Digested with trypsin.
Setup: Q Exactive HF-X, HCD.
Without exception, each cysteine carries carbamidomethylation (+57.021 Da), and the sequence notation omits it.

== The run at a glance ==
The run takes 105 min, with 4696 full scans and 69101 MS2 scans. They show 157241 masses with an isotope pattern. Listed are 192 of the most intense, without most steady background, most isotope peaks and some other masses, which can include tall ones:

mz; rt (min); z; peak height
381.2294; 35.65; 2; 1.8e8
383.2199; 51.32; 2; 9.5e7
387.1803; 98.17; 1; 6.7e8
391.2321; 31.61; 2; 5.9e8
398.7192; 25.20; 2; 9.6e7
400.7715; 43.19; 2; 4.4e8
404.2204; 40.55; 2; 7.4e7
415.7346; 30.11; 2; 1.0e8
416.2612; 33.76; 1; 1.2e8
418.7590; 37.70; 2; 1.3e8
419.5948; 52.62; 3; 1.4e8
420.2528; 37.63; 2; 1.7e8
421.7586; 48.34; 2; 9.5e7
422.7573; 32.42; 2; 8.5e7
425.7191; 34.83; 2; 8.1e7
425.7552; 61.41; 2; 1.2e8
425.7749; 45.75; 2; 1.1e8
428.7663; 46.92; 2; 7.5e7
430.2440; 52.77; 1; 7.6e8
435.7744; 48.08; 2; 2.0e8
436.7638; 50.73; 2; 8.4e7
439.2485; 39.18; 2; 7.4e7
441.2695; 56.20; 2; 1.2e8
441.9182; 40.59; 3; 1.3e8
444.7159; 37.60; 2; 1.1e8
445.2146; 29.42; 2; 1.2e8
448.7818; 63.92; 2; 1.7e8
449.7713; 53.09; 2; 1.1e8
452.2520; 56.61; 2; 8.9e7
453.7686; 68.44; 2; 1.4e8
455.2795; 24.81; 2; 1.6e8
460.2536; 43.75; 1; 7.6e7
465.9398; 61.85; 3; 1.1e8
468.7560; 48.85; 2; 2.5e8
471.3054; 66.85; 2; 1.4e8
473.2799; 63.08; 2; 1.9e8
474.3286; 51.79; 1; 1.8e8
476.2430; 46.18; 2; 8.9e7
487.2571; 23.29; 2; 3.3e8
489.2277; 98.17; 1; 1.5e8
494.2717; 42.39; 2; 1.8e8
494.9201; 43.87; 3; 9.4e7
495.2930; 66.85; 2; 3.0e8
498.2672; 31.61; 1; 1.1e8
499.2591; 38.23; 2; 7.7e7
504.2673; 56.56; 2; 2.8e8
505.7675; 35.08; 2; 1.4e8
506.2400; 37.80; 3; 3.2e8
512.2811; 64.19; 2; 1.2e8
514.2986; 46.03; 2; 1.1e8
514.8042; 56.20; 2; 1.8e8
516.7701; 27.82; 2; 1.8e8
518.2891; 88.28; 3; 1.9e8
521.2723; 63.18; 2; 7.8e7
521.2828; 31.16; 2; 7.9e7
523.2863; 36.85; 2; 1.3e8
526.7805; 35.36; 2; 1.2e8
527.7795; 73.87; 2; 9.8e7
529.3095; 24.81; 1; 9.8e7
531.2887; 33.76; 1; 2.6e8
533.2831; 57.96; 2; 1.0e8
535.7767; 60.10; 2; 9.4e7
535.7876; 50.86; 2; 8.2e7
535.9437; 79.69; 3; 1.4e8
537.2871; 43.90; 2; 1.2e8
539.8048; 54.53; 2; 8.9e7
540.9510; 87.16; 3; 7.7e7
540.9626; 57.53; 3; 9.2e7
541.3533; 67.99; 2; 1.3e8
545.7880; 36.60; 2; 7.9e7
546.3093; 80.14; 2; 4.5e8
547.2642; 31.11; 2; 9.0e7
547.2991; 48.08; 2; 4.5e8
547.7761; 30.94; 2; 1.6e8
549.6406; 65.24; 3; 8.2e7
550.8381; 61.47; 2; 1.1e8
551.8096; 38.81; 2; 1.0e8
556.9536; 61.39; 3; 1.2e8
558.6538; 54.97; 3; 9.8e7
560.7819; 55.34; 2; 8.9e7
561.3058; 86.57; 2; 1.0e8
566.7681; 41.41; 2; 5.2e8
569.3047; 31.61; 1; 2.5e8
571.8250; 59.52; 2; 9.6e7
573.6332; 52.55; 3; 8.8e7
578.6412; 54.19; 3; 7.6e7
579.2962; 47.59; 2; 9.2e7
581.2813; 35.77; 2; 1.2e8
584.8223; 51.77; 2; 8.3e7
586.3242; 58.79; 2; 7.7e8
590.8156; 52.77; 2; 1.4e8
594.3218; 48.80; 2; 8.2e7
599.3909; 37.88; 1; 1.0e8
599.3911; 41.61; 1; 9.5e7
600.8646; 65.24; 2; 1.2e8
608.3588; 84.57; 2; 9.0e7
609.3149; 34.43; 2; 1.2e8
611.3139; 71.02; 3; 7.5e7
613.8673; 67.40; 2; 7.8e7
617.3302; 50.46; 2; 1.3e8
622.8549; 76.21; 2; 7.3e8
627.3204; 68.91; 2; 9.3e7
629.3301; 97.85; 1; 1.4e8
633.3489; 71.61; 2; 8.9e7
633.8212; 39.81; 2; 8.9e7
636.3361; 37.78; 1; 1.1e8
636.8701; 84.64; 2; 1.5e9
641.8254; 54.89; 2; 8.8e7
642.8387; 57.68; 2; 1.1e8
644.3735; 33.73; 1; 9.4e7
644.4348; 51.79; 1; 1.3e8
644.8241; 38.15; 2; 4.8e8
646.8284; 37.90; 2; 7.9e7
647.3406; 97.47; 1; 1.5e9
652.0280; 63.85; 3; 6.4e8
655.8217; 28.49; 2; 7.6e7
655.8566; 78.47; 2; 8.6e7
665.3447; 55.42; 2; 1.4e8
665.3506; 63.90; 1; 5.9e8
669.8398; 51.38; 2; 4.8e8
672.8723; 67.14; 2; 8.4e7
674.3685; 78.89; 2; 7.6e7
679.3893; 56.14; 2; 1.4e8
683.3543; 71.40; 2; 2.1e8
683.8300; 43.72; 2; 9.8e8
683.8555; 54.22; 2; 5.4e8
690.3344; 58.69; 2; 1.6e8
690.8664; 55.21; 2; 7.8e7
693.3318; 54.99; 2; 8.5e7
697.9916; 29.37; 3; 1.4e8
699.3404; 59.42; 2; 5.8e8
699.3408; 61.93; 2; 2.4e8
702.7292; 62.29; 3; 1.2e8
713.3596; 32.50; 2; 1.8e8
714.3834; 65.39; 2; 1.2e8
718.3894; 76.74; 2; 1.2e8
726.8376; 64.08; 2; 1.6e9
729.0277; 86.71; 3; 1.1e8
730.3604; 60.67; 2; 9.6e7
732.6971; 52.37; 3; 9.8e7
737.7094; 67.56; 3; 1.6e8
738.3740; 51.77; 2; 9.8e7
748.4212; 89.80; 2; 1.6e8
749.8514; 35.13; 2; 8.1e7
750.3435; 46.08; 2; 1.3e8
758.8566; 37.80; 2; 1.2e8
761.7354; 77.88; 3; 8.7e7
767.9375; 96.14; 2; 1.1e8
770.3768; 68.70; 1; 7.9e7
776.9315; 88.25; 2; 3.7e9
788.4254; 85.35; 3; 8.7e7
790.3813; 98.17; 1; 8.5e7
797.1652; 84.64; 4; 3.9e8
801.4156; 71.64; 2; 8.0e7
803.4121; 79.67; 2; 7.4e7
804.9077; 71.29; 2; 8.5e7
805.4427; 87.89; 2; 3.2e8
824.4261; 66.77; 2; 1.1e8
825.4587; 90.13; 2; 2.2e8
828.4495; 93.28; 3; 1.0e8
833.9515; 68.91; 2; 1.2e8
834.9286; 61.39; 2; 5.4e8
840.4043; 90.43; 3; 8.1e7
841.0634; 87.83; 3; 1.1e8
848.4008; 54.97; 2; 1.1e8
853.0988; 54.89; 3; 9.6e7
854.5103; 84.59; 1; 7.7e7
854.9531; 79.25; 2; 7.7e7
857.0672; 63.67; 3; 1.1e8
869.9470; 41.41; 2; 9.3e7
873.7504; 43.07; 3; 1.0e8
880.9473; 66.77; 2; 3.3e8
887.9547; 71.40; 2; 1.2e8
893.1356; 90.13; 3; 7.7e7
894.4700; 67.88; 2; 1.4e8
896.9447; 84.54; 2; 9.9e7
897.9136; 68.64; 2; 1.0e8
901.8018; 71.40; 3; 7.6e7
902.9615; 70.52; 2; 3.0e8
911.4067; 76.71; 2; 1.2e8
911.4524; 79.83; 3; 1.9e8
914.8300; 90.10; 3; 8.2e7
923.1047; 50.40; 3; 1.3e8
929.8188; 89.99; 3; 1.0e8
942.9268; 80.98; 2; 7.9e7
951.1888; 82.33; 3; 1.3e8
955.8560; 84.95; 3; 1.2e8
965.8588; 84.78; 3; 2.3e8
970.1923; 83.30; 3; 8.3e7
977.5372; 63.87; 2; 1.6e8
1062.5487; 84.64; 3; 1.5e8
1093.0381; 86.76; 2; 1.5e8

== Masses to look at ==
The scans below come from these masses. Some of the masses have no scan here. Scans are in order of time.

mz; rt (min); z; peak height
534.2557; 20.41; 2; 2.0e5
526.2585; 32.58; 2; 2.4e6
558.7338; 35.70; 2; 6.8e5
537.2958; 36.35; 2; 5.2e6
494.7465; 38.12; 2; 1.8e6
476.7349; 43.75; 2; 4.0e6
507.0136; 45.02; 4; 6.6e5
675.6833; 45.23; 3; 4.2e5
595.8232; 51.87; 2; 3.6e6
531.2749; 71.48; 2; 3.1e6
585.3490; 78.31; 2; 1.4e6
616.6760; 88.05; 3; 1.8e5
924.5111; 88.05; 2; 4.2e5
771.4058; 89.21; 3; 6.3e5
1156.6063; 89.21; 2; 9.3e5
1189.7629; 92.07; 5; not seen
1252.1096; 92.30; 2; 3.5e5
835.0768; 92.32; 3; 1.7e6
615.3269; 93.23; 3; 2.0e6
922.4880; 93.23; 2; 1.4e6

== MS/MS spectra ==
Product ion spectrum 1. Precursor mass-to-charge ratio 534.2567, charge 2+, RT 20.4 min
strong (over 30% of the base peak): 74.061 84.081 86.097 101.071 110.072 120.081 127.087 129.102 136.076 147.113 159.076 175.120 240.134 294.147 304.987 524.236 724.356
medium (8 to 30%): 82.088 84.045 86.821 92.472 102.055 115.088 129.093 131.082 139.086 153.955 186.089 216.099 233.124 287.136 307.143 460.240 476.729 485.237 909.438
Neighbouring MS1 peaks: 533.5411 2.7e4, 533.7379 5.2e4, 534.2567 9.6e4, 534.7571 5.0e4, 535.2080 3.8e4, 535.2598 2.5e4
Matched peaks: y(1) 147.113 | y(2) 294.147 | y(4) 524.236 | y(6) 724.356 | y(8) 909.438 | b(2) 159.076 | b(3) 216.099 | y(1)-H2O 129.102 | y(4)-CH4SO 460.240 | a(1) 74.061 | a(2) 131.082 | imm E-H2O 84.045 | imm K-NH3 84.081 | imm L/I 86.097 | imm Q 101.071 | imm E 102.055
Best match: TGGQSLTEM(ox)K - secure

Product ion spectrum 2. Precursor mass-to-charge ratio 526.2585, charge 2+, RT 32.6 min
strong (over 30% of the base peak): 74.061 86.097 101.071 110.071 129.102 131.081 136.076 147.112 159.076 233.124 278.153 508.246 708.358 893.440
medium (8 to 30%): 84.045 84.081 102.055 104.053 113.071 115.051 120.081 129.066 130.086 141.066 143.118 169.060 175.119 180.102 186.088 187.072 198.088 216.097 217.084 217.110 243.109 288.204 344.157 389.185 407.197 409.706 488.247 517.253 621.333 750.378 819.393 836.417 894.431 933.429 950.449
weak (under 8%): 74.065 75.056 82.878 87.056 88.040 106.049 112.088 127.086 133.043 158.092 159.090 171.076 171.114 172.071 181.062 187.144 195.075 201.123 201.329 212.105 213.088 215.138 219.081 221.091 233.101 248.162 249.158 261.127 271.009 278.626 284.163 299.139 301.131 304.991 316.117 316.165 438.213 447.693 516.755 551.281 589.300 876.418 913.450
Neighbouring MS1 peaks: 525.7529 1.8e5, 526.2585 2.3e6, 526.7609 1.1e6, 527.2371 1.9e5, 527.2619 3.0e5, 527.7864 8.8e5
Against scan 1, the neutral mass is about 16.00 Da lighter. Recurring here: that scan's b(2), b(3) and y(1). Shifted by that mass: scan 1's y(2) to 278.153, y(4) to 508.246, y(6) to 708.358, y(8) to 893.440.
Matched peaks: y(1) 147.112 | y(2) 278.153 | y(3) 407.197 | y(4) 508.246 | y(5) 621.333 | y(6) 708.358 | y(7) 836.417 | y(8) 893.440 | b(2) 159.076 | b(3) 216.097 | b(4) 344.157 | y(1)-H2O 129.102 | y(1)-NH3 130.086 | y(2)-NH3 261.127 | y(3)-H2O 389.185 | y(7)-NH3 819.393 | y(7)-H2O 2+ 409.706 | y(8)-NH3 876.418 | y(8)-H2O 2+ 438.213 | y(9)-NH3 933.429 | b(2)-H2O 141.066 | b(3)-H2O 198.088 | a(1) 74.061 | a(2) 131.081 | parent-H2O 2+ 517.253 | internal GG-CO 87.056 | internal GG 115.051 | internal GQ-CO 158.092 | internal GQ 186.088 | internal LT-CO 187.144 | internal SL 201.123 | internal LT 215.138 | internal GGQ 243.109 | imm E-H2O 84.045 | imm K-NH3 84.081 | imm L/I 86.097 | imm Q 101.071 | imm E 102.055 | imm M 104.053
Best match: TGGQSLTEMK - secure

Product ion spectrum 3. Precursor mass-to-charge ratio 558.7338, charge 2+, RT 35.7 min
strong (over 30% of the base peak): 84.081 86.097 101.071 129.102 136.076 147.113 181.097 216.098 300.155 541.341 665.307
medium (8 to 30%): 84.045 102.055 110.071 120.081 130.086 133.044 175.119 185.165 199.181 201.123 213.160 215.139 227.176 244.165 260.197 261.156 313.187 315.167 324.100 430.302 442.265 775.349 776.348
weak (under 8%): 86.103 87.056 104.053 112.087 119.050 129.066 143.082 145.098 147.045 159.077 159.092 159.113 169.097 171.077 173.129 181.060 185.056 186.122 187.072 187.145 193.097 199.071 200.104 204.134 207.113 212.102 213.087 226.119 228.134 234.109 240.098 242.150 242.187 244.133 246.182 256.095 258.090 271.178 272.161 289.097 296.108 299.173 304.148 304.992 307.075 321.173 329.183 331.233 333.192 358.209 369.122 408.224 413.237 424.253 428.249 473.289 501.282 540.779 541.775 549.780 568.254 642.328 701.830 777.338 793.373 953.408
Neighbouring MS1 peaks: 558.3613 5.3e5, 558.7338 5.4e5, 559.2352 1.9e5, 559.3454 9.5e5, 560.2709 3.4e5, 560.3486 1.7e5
Matched peaks: y(1) 147.113 | y(2) 261.156 | y(3) 408.224 | y(4) 568.254 | y(5) 665.307 | b(2) 324.100 | y(1)-H2O 129.102 | y(1)-NH3 130.086 | a(2) 296.108 | imm Q-NH3 84.045 | imm K-NH3 84.081 | imm N 87.056 | imm Q 101.071 | imm F 120.081 | imm C(cam) 133.044 | imm Y 136.076
Best match: YCQPCFNK - secure

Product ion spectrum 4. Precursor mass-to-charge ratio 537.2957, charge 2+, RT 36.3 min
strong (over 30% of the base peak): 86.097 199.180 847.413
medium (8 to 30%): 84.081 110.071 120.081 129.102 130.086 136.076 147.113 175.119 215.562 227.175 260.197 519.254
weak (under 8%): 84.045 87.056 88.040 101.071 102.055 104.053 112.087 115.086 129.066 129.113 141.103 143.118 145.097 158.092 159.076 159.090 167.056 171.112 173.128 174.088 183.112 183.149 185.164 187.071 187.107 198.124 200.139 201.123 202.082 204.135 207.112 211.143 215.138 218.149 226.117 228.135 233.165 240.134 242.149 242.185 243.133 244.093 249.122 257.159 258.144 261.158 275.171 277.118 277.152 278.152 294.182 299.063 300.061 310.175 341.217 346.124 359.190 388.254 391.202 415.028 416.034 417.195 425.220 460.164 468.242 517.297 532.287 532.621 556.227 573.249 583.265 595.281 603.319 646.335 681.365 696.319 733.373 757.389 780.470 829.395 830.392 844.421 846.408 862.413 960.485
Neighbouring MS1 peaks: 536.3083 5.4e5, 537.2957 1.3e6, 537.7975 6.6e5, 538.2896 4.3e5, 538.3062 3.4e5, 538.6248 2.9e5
Matched peaks: y(1) 147.113 | y(2) 275.171 | y(3) 388.254 | y(4) 517.297 | y(5) 646.335 | y(6) 733.373 | y(7) 847.413 | b(2) 227.175 | b(3) 341.217 | y(1)-H2O 129.102 | y(1)-NH3 130.086 | y(2)-H2O 257.159 | y(2)-NH3 258.144 | y(7)-H2O 829.395 | y(7)-NH3 830.392 | a(2) 199.180 | internal NS-CO 174.088 | internal IN-CO 200.139 | internal NS 202.082 | internal EI-CO 215.138 | internal IN 228.135 | internal IQ 242.149 | internal EI 243.133 | internal SEE 346.124 | internal NSEE 460.164 | imm E-H2O 84.045 | imm K-NH3 84.081 | imm L/I 86.097 | imm N 87.056 | imm Q 101.071 | imm E 102.055
Best match: LINSEEIQK - secure

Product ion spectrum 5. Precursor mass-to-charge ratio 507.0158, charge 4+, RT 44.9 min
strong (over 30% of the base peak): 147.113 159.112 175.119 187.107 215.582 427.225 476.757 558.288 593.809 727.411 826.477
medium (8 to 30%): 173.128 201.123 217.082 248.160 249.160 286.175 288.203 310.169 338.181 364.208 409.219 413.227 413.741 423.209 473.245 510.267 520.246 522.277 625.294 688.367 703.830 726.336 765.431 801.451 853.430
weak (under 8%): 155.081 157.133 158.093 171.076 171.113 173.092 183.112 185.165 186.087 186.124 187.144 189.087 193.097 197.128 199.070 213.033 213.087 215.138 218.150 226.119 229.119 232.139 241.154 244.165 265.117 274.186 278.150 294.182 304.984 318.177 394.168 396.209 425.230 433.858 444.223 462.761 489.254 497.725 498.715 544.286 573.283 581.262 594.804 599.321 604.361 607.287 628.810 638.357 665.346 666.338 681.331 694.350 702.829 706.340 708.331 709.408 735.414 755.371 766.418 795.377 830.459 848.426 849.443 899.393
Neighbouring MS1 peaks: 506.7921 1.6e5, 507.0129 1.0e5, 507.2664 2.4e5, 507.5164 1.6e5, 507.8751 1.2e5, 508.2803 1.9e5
Matched peaks: y(1) 175.119 | y(2) 338.181 | y(3) 409.219 | y(4) 510.267 | y(5) 625.294 | y(6) 726.336 | b(3) 423.209 | b(4) 522.277 | b(5) 2+ 310.169 | b(7) 2+ 427.225 | b(8) 2+ 476.757 | b(8) 3+ 318.177 | b(9) 2+ 558.288 | b(10) 2+ 593.809 | b(10) 3+ 396.209 | y(1)-NH3 158.093 | y(5)-H2O 607.287 | y(6)-H2O 708.331 | internal AIT 286.175 | internal VPP 294.182
Best match: RHEVPPHVYAITDTAYR - secure

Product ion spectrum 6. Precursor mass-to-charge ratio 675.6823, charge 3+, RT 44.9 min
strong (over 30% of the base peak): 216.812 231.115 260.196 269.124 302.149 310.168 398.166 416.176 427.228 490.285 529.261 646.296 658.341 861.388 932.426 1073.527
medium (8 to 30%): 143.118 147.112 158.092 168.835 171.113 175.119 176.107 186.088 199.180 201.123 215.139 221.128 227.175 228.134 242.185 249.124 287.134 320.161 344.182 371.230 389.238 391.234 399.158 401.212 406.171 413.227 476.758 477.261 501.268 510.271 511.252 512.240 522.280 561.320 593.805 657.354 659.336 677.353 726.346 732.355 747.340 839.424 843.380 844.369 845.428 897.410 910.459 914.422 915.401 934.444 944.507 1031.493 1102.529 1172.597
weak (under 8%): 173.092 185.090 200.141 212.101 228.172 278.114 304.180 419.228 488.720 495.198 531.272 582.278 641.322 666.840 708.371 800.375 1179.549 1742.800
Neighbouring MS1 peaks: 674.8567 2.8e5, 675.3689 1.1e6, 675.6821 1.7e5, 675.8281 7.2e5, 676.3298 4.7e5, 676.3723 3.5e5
Same neutral mass as scan 5, at another charge and at about the same time. Recurring here: scan 5's b(4), b(5) 2+, b(7) 2+, b(8) 2+, b(10) 2+, y(1), y(4) and y(6).
Matched peaks: y(1) 175.119 | y(4) 510.271 | y(6) 726.346 | y(7) 839.424 | y(8) 910.459 | y(9) 1073.527 | y(10) 1172.597 | b(4) 522.280 | b(5) 2+ 310.168 | b(7) 2+ 427.228 | b(8) 2+ 476.758 | b(10) 2+ 593.805 | y(1)-NH3 158.092 | b(8) 2+ M+1 477.261
Best match: RHEVPPHVYAITDTAYR - probable

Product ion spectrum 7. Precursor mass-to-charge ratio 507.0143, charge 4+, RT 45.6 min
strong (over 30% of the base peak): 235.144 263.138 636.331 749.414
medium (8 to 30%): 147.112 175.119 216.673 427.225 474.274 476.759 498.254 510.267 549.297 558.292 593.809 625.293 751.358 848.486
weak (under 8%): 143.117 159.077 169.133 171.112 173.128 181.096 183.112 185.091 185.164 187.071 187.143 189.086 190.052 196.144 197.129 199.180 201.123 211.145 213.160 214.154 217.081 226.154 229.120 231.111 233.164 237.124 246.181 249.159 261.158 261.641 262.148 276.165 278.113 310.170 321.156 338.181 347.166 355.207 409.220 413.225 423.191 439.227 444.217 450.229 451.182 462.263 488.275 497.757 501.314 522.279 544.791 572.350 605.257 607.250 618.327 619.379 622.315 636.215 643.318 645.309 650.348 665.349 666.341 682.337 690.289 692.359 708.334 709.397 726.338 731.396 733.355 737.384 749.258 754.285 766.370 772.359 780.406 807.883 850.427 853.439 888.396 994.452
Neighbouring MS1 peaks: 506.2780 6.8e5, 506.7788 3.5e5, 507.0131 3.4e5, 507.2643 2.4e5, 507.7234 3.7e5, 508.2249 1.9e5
Same neutral mass as scan 6, at another charge. Recurring here: scan 6's b(4), b(5) 2+, b(7) 2+, b(8) 2+, b(10) 2+, y(1), y(4) and y(6).
Matched peaks: y(1) 175.119 | y(2) 338.181 | y(3) 409.220 | y(4) 510.267 | y(5) 625.293 | y(6) 726.338 | b(4) 522.279 | b(4) 2+ 261.641 | b(5) 2+ 310.170 | b(7) 853.439 | b(7) 2+ 427.225 | b(8) 2+ 476.759 | b(9) 2+ 558.292 | b(10) 2+ 593.809 | b(11) 2+ 650.348 | y(2)-NH3 321.156 | y(6)-H2O 708.334 | b(12)-NH3 2+ 692.359
Best match: RHEVPPHVYAITDTAYR - secure

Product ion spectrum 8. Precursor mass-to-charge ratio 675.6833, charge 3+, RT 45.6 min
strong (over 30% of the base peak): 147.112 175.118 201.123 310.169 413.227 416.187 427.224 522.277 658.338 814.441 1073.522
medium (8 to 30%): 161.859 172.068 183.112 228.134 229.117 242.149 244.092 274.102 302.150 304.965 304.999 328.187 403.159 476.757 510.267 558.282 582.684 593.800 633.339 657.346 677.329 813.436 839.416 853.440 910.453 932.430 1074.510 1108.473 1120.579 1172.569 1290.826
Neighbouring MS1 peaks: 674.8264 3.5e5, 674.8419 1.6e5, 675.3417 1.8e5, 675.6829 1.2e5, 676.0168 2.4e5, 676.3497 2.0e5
The same neutral mass as scan 7, in a different charge state and at about the same time. Shared peaks include that scan's b(5) 2+, b(7), b(7) 2+, b(8) 2+, b(9) 2+, b(10) 2+, y(1) and y(4).
Matched peaks: y(1) 175.118 | y(4) 510.267 | y(7) 839.416 | y(8) 910.453 | y(9) 1073.522 | b(4) 522.277 | b(5) 2+ 310.169 | b(7) 853.440 | b(7) 2+ 427.224 | b(8) 2+ 476.757 | b(9) 2+ 558.282 | b(10) 2+ 593.800 | internal EV-CO 201.123 | internal EV 229.117
Best match: RHEVPPHVYAITDTAYR - secure

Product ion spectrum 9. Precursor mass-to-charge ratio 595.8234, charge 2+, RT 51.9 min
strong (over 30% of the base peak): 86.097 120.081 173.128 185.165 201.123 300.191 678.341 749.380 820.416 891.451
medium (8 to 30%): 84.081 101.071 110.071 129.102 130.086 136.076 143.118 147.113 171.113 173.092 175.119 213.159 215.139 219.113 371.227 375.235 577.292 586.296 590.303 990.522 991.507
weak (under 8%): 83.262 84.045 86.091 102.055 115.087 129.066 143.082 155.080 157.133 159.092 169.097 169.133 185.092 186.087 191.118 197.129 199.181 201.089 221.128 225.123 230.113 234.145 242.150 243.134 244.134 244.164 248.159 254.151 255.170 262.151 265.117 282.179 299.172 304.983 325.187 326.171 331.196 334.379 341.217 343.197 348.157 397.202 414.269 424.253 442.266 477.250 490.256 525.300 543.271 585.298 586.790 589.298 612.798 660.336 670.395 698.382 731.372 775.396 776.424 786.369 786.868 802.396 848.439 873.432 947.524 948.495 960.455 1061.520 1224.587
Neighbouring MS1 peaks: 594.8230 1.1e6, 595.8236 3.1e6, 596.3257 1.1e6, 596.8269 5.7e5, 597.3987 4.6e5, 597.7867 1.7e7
Matched peaks: y(1) 175.119 | y(2) 262.151 | y(3) 375.235 | y(4) 490.256 | y(5) 577.292 | y(6) 678.341 | y(7) 749.380 | y(8) 820.416 | y(9) 891.451 | y(10) 990.522 | b(2) 201.123 | b(3) 300.191 | b(4) 371.227 | b(5) 442.266 | y(6)-H2O 660.336 | y(7)-H2O 731.372 | b(3)-H2O 282.179 | b(5)-H2O 424.253 | a(2) 173.128 | a(5) 414.269 | internal AA-CO 115.087 | internal AA 143.082 | internal VA-CO 143.118 | internal AT-H2O 155.080 | internal VA 171.113 | internal AT 173.092 | internal LV-CO 185.165 | internal LV 213.159 | internal VAA 242.150 | imm L/I 86.097
Best match: SLVAAATSDISR - secure

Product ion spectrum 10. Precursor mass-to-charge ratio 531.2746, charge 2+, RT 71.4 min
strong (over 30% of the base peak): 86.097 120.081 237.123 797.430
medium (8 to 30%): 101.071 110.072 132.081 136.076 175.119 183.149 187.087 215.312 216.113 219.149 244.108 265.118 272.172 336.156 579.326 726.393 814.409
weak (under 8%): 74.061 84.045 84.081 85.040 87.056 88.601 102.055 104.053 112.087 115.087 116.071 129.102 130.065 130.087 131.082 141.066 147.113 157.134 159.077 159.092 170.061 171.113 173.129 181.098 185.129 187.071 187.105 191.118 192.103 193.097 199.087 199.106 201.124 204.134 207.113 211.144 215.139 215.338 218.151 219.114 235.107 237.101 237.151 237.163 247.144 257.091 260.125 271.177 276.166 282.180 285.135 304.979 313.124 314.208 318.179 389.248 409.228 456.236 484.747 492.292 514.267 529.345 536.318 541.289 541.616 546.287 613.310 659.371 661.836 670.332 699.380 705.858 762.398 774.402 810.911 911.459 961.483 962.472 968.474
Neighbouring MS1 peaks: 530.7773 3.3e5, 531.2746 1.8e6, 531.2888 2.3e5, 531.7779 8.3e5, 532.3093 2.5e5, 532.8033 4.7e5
Matched peaks: y(1) 175.119 | y(4) 492.292 | y(5) 579.326 | y(6) 726.393 | y(7) 797.430 | b(2) 265.118 | b(3) 336.156 | y(2)-NH3 271.177 | a(1) 74.061 | a(2) 237.123 | internal AF-CO 191.118 | internal YA-CO 207.113 | internal AF 219.114 | internal YA 235.107 | internal GFL 318.179 | imm L/I 86.097 | imm R-NH3 112.087 | imm F 120.081 | imm Y 136.076
Best match: TYAFSGFLR - probable

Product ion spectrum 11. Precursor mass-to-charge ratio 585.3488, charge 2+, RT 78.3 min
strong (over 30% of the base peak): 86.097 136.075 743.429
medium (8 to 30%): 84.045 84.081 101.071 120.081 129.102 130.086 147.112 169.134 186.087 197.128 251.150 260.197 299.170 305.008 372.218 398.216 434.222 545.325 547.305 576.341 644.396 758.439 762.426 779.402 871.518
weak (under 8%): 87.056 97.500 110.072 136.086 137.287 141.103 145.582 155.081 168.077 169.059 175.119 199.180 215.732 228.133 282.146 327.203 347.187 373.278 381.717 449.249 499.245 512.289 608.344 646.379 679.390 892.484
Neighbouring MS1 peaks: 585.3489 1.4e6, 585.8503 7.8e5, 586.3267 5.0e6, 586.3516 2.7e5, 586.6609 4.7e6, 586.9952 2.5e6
Matched peaks: y(1) 147.112 | y(2) 260.197 | y(3) 373.278 | y(5) 545.325 | y(6) 644.396 | y(7) 758.439 | y(8) 871.518 | b(2) 186.087 | b(3) 299.170 | y(1)-H2O 129.102 | y(1)-NH3 130.086 | b(2)-H2O 168.077 | b(2)-NH3 169.059 | b(3)-NH3 282.146 | b(6)-NH3 608.344 | b(8)-H2O 779.402 | b(9)-H2O 892.484 | a(1) 101.071 | parent-H2O 2+ 576.341 | internal LN 228.133 | internal LNV 327.203 | imm Q-NH3 84.045 | imm K-NH3 84.081 | imm L/I 86.097 | imm N 87.056
Best match: QGLLNVGDIIK - secure
Probable co-eluting peptide: IHFPLATYAPVISAEK (3+, m/z 586.33): b(2) 251.150 | b(3) 398.216 | y(4) 434.222 | y(5) 547.305 | y(6) 646.379 | b(6) 679.390 | y(7) 743.429

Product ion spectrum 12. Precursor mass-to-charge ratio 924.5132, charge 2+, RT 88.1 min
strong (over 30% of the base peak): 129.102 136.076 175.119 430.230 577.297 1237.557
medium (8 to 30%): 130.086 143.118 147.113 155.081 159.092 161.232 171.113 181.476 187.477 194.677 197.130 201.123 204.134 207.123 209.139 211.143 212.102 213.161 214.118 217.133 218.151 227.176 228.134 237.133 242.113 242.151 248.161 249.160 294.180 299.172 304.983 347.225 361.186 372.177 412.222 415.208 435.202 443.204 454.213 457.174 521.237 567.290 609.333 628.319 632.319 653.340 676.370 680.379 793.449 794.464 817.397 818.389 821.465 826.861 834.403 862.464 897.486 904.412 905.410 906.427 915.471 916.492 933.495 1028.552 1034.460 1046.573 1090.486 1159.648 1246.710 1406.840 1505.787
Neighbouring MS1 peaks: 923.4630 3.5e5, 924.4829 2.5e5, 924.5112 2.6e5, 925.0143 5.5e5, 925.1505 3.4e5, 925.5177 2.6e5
Matched peaks: y(1) 147.113 | y(2) 204.134 | y(4) 430.230 | y(5) 577.297 | y(6) 676.370 | y(8) 862.464 | y(9) 933.495 | y(10) 1046.573 | y(12) 1246.710 | b(2) 171.113 | b(3) 242.151 | y(1)-H2O 129.102 | y(1)-NH3 130.086 | y(4)-H2O 412.222 | a(2) 143.118
Best match: AVATGTTSILASVVFPEGK - secure

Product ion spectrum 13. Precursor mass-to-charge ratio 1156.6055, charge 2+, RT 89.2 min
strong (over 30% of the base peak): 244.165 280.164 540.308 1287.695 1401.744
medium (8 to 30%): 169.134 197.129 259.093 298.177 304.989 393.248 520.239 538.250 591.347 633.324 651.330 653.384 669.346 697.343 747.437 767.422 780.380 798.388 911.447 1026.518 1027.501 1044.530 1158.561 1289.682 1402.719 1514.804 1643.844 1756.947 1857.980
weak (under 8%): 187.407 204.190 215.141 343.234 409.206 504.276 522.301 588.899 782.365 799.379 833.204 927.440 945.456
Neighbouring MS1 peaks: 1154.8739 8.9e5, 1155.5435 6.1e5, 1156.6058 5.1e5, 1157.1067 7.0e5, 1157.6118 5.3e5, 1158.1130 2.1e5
Matched peaks: y(2) 244.165 | y(3) 343.234 | y(5) 591.347 | y(7) 747.437 | y(12) 1287.695 | y(13) 1401.744 | y(14) 1514.804 | y(15) 1643.844 | y(16) 1756.947 | y(17) 1857.980 | b(2) 259.093 | b(6) 669.346 | b(7) 798.388 | b(5)-H2O 538.250 | b(6)-H2O 651.330 | b(7)-H2O 780.380 | internal PV-CO 169.134 | internal PV 197.129 | internal TL 215.141 | internal PVT-H2O 280.164 | internal PVT 298.177 | internal PVTLEL 653.384
Best match: EEPVTLELNPDNTLGVTFVPK - secure

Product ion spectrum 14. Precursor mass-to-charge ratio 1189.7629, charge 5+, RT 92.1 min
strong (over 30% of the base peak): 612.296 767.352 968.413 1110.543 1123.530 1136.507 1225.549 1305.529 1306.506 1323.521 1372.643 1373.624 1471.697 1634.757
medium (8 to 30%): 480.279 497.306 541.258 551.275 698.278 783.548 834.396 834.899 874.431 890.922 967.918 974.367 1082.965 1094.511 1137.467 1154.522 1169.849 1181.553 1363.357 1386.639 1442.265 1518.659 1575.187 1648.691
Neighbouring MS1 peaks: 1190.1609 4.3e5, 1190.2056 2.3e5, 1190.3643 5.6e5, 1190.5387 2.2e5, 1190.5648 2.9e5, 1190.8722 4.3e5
Matched peaks: nothing assigned
Best match: not identified

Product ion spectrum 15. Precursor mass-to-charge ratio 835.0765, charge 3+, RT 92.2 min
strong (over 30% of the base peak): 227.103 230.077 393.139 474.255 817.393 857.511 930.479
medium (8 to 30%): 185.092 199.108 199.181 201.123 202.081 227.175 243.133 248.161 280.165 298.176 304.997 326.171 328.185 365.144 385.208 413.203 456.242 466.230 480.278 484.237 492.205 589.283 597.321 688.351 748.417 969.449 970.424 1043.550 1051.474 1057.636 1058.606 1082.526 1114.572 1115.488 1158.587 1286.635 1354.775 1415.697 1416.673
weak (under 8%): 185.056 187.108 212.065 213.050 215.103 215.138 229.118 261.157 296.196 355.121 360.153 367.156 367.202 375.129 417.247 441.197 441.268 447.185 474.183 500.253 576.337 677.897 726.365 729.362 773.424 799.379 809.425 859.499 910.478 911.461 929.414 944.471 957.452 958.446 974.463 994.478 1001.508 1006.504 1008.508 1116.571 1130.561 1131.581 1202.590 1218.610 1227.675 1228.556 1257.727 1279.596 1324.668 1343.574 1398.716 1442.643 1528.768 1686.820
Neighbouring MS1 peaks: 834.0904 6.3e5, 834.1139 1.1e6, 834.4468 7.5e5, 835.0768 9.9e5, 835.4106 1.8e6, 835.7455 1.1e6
Matched peaks: y(2) 248.161 | y(4) 474.255 | y(5) 589.283 | y(6) 688.351 | y(7) 817.393 | y(8) 930.479 | y(9) 1043.550 | y(10) 1158.587 | y(11) 1286.635 | y(12) 1415.697 | y(13) 1528.768 | y(18) 2+ 1006.504 | b(2) 230.077 | b(3) 393.139 | b(4) 492.205 | b(15) 1686.820 | y(4)-H2O 456.242 | y(4)-NH3 2+ 229.118 | y(7)-H2O 799.379 | b(2)-H2O 212.065 | b(2)-NH3 213.050 | b(3)-H2O 375.129 | b(13)-H2O 1442.643 | a(2) 202.081 | a(3) 365.144 | internal VS 187.108 | internal PE-CO 199.108 | internal II-CO 199.181 | internal VD 215.103 | internal IE-CO 215.138 | internal PE 227.103 | internal II 227.175 | internal IE 243.133 | internal VPE 326.171 | internal PEVS 413.203 | internal EVDP 441.197 | internal PEVSA 484.237 | internal PEVSAI 597.321
Best match: DNYVPEVSAIEQDIIEVDPETK - secure

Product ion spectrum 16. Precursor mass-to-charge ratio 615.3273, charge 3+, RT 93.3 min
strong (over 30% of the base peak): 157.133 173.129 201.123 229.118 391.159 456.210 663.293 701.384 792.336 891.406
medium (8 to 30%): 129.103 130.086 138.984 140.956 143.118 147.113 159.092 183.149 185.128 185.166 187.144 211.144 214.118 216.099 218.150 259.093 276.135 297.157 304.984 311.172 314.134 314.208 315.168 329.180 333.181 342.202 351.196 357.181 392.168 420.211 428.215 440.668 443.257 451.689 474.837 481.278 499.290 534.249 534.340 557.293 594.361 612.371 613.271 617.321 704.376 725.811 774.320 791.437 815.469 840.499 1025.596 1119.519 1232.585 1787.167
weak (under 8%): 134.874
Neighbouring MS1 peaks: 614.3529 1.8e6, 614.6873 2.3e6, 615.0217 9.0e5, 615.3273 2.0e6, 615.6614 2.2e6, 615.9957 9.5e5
Matched peaks: y(1) 147.113 | y(2) 218.150 | y(3) 333.181 | y(4) 420.211 | y(5) 534.249 | y(6) 663.293 | y(7) 792.336 | y(8) 891.406 | y(10) 1119.519 | y(11) 1232.585 | b(2) 185.128 | b(5) 499.290 | b(6) 612.371 | y(1)-H2O 129.103 | y(1)-NH3 130.086 | y(2)-NH3 201.123 | y(3)-H2O 315.168 | y(7)-H2O 774.320 | b(5)-H2O 481.278 | b(6)-H2O 594.361 | a(2) 157.133 | internal VN 214.118 | internal NT 216.099 | internal ID 229.118 | internal EE 259.093 | internal NTI-H2O 311.172 | internal NTI 329.180 | internal IID 342.202
Best match: AIVNTIIDIVEENSDAK - secure

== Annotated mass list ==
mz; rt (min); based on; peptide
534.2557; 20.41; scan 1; TGGQSLTEM(ox)K
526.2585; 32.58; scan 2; TGGQSLTEMK
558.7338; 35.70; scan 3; YCQPCFNK
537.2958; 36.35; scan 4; LINSEEIQK
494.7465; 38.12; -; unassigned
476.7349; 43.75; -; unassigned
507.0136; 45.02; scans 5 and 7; RHEVPPHVYAITDTAYR
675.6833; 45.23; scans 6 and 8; RHEVPPHVYAITDTAYR
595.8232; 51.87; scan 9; SLVAAATSDISR
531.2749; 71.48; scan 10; TYAFSGFLR
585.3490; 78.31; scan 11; QGLLNVGDIIK
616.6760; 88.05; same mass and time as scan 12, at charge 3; AVATGTTSILASVVFPEGK
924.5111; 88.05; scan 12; AVATGTTSILASVVFPEGK
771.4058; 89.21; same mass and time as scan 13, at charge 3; EEPVTLELNPDNTLGVTFVPK
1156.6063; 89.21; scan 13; EEPVTLELNPDNTLGVTFVPK
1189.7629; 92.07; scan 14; unassigned
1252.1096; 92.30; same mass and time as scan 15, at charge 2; DNYVPEVSAIEQDIIEVDPETK
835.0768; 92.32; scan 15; DNYVPEVSAIEQDIIEVDPETK
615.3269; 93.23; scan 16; AIVNTIIDIVEENSDAK
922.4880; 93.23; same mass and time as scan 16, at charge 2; AIVNTIIDIVEENSDAK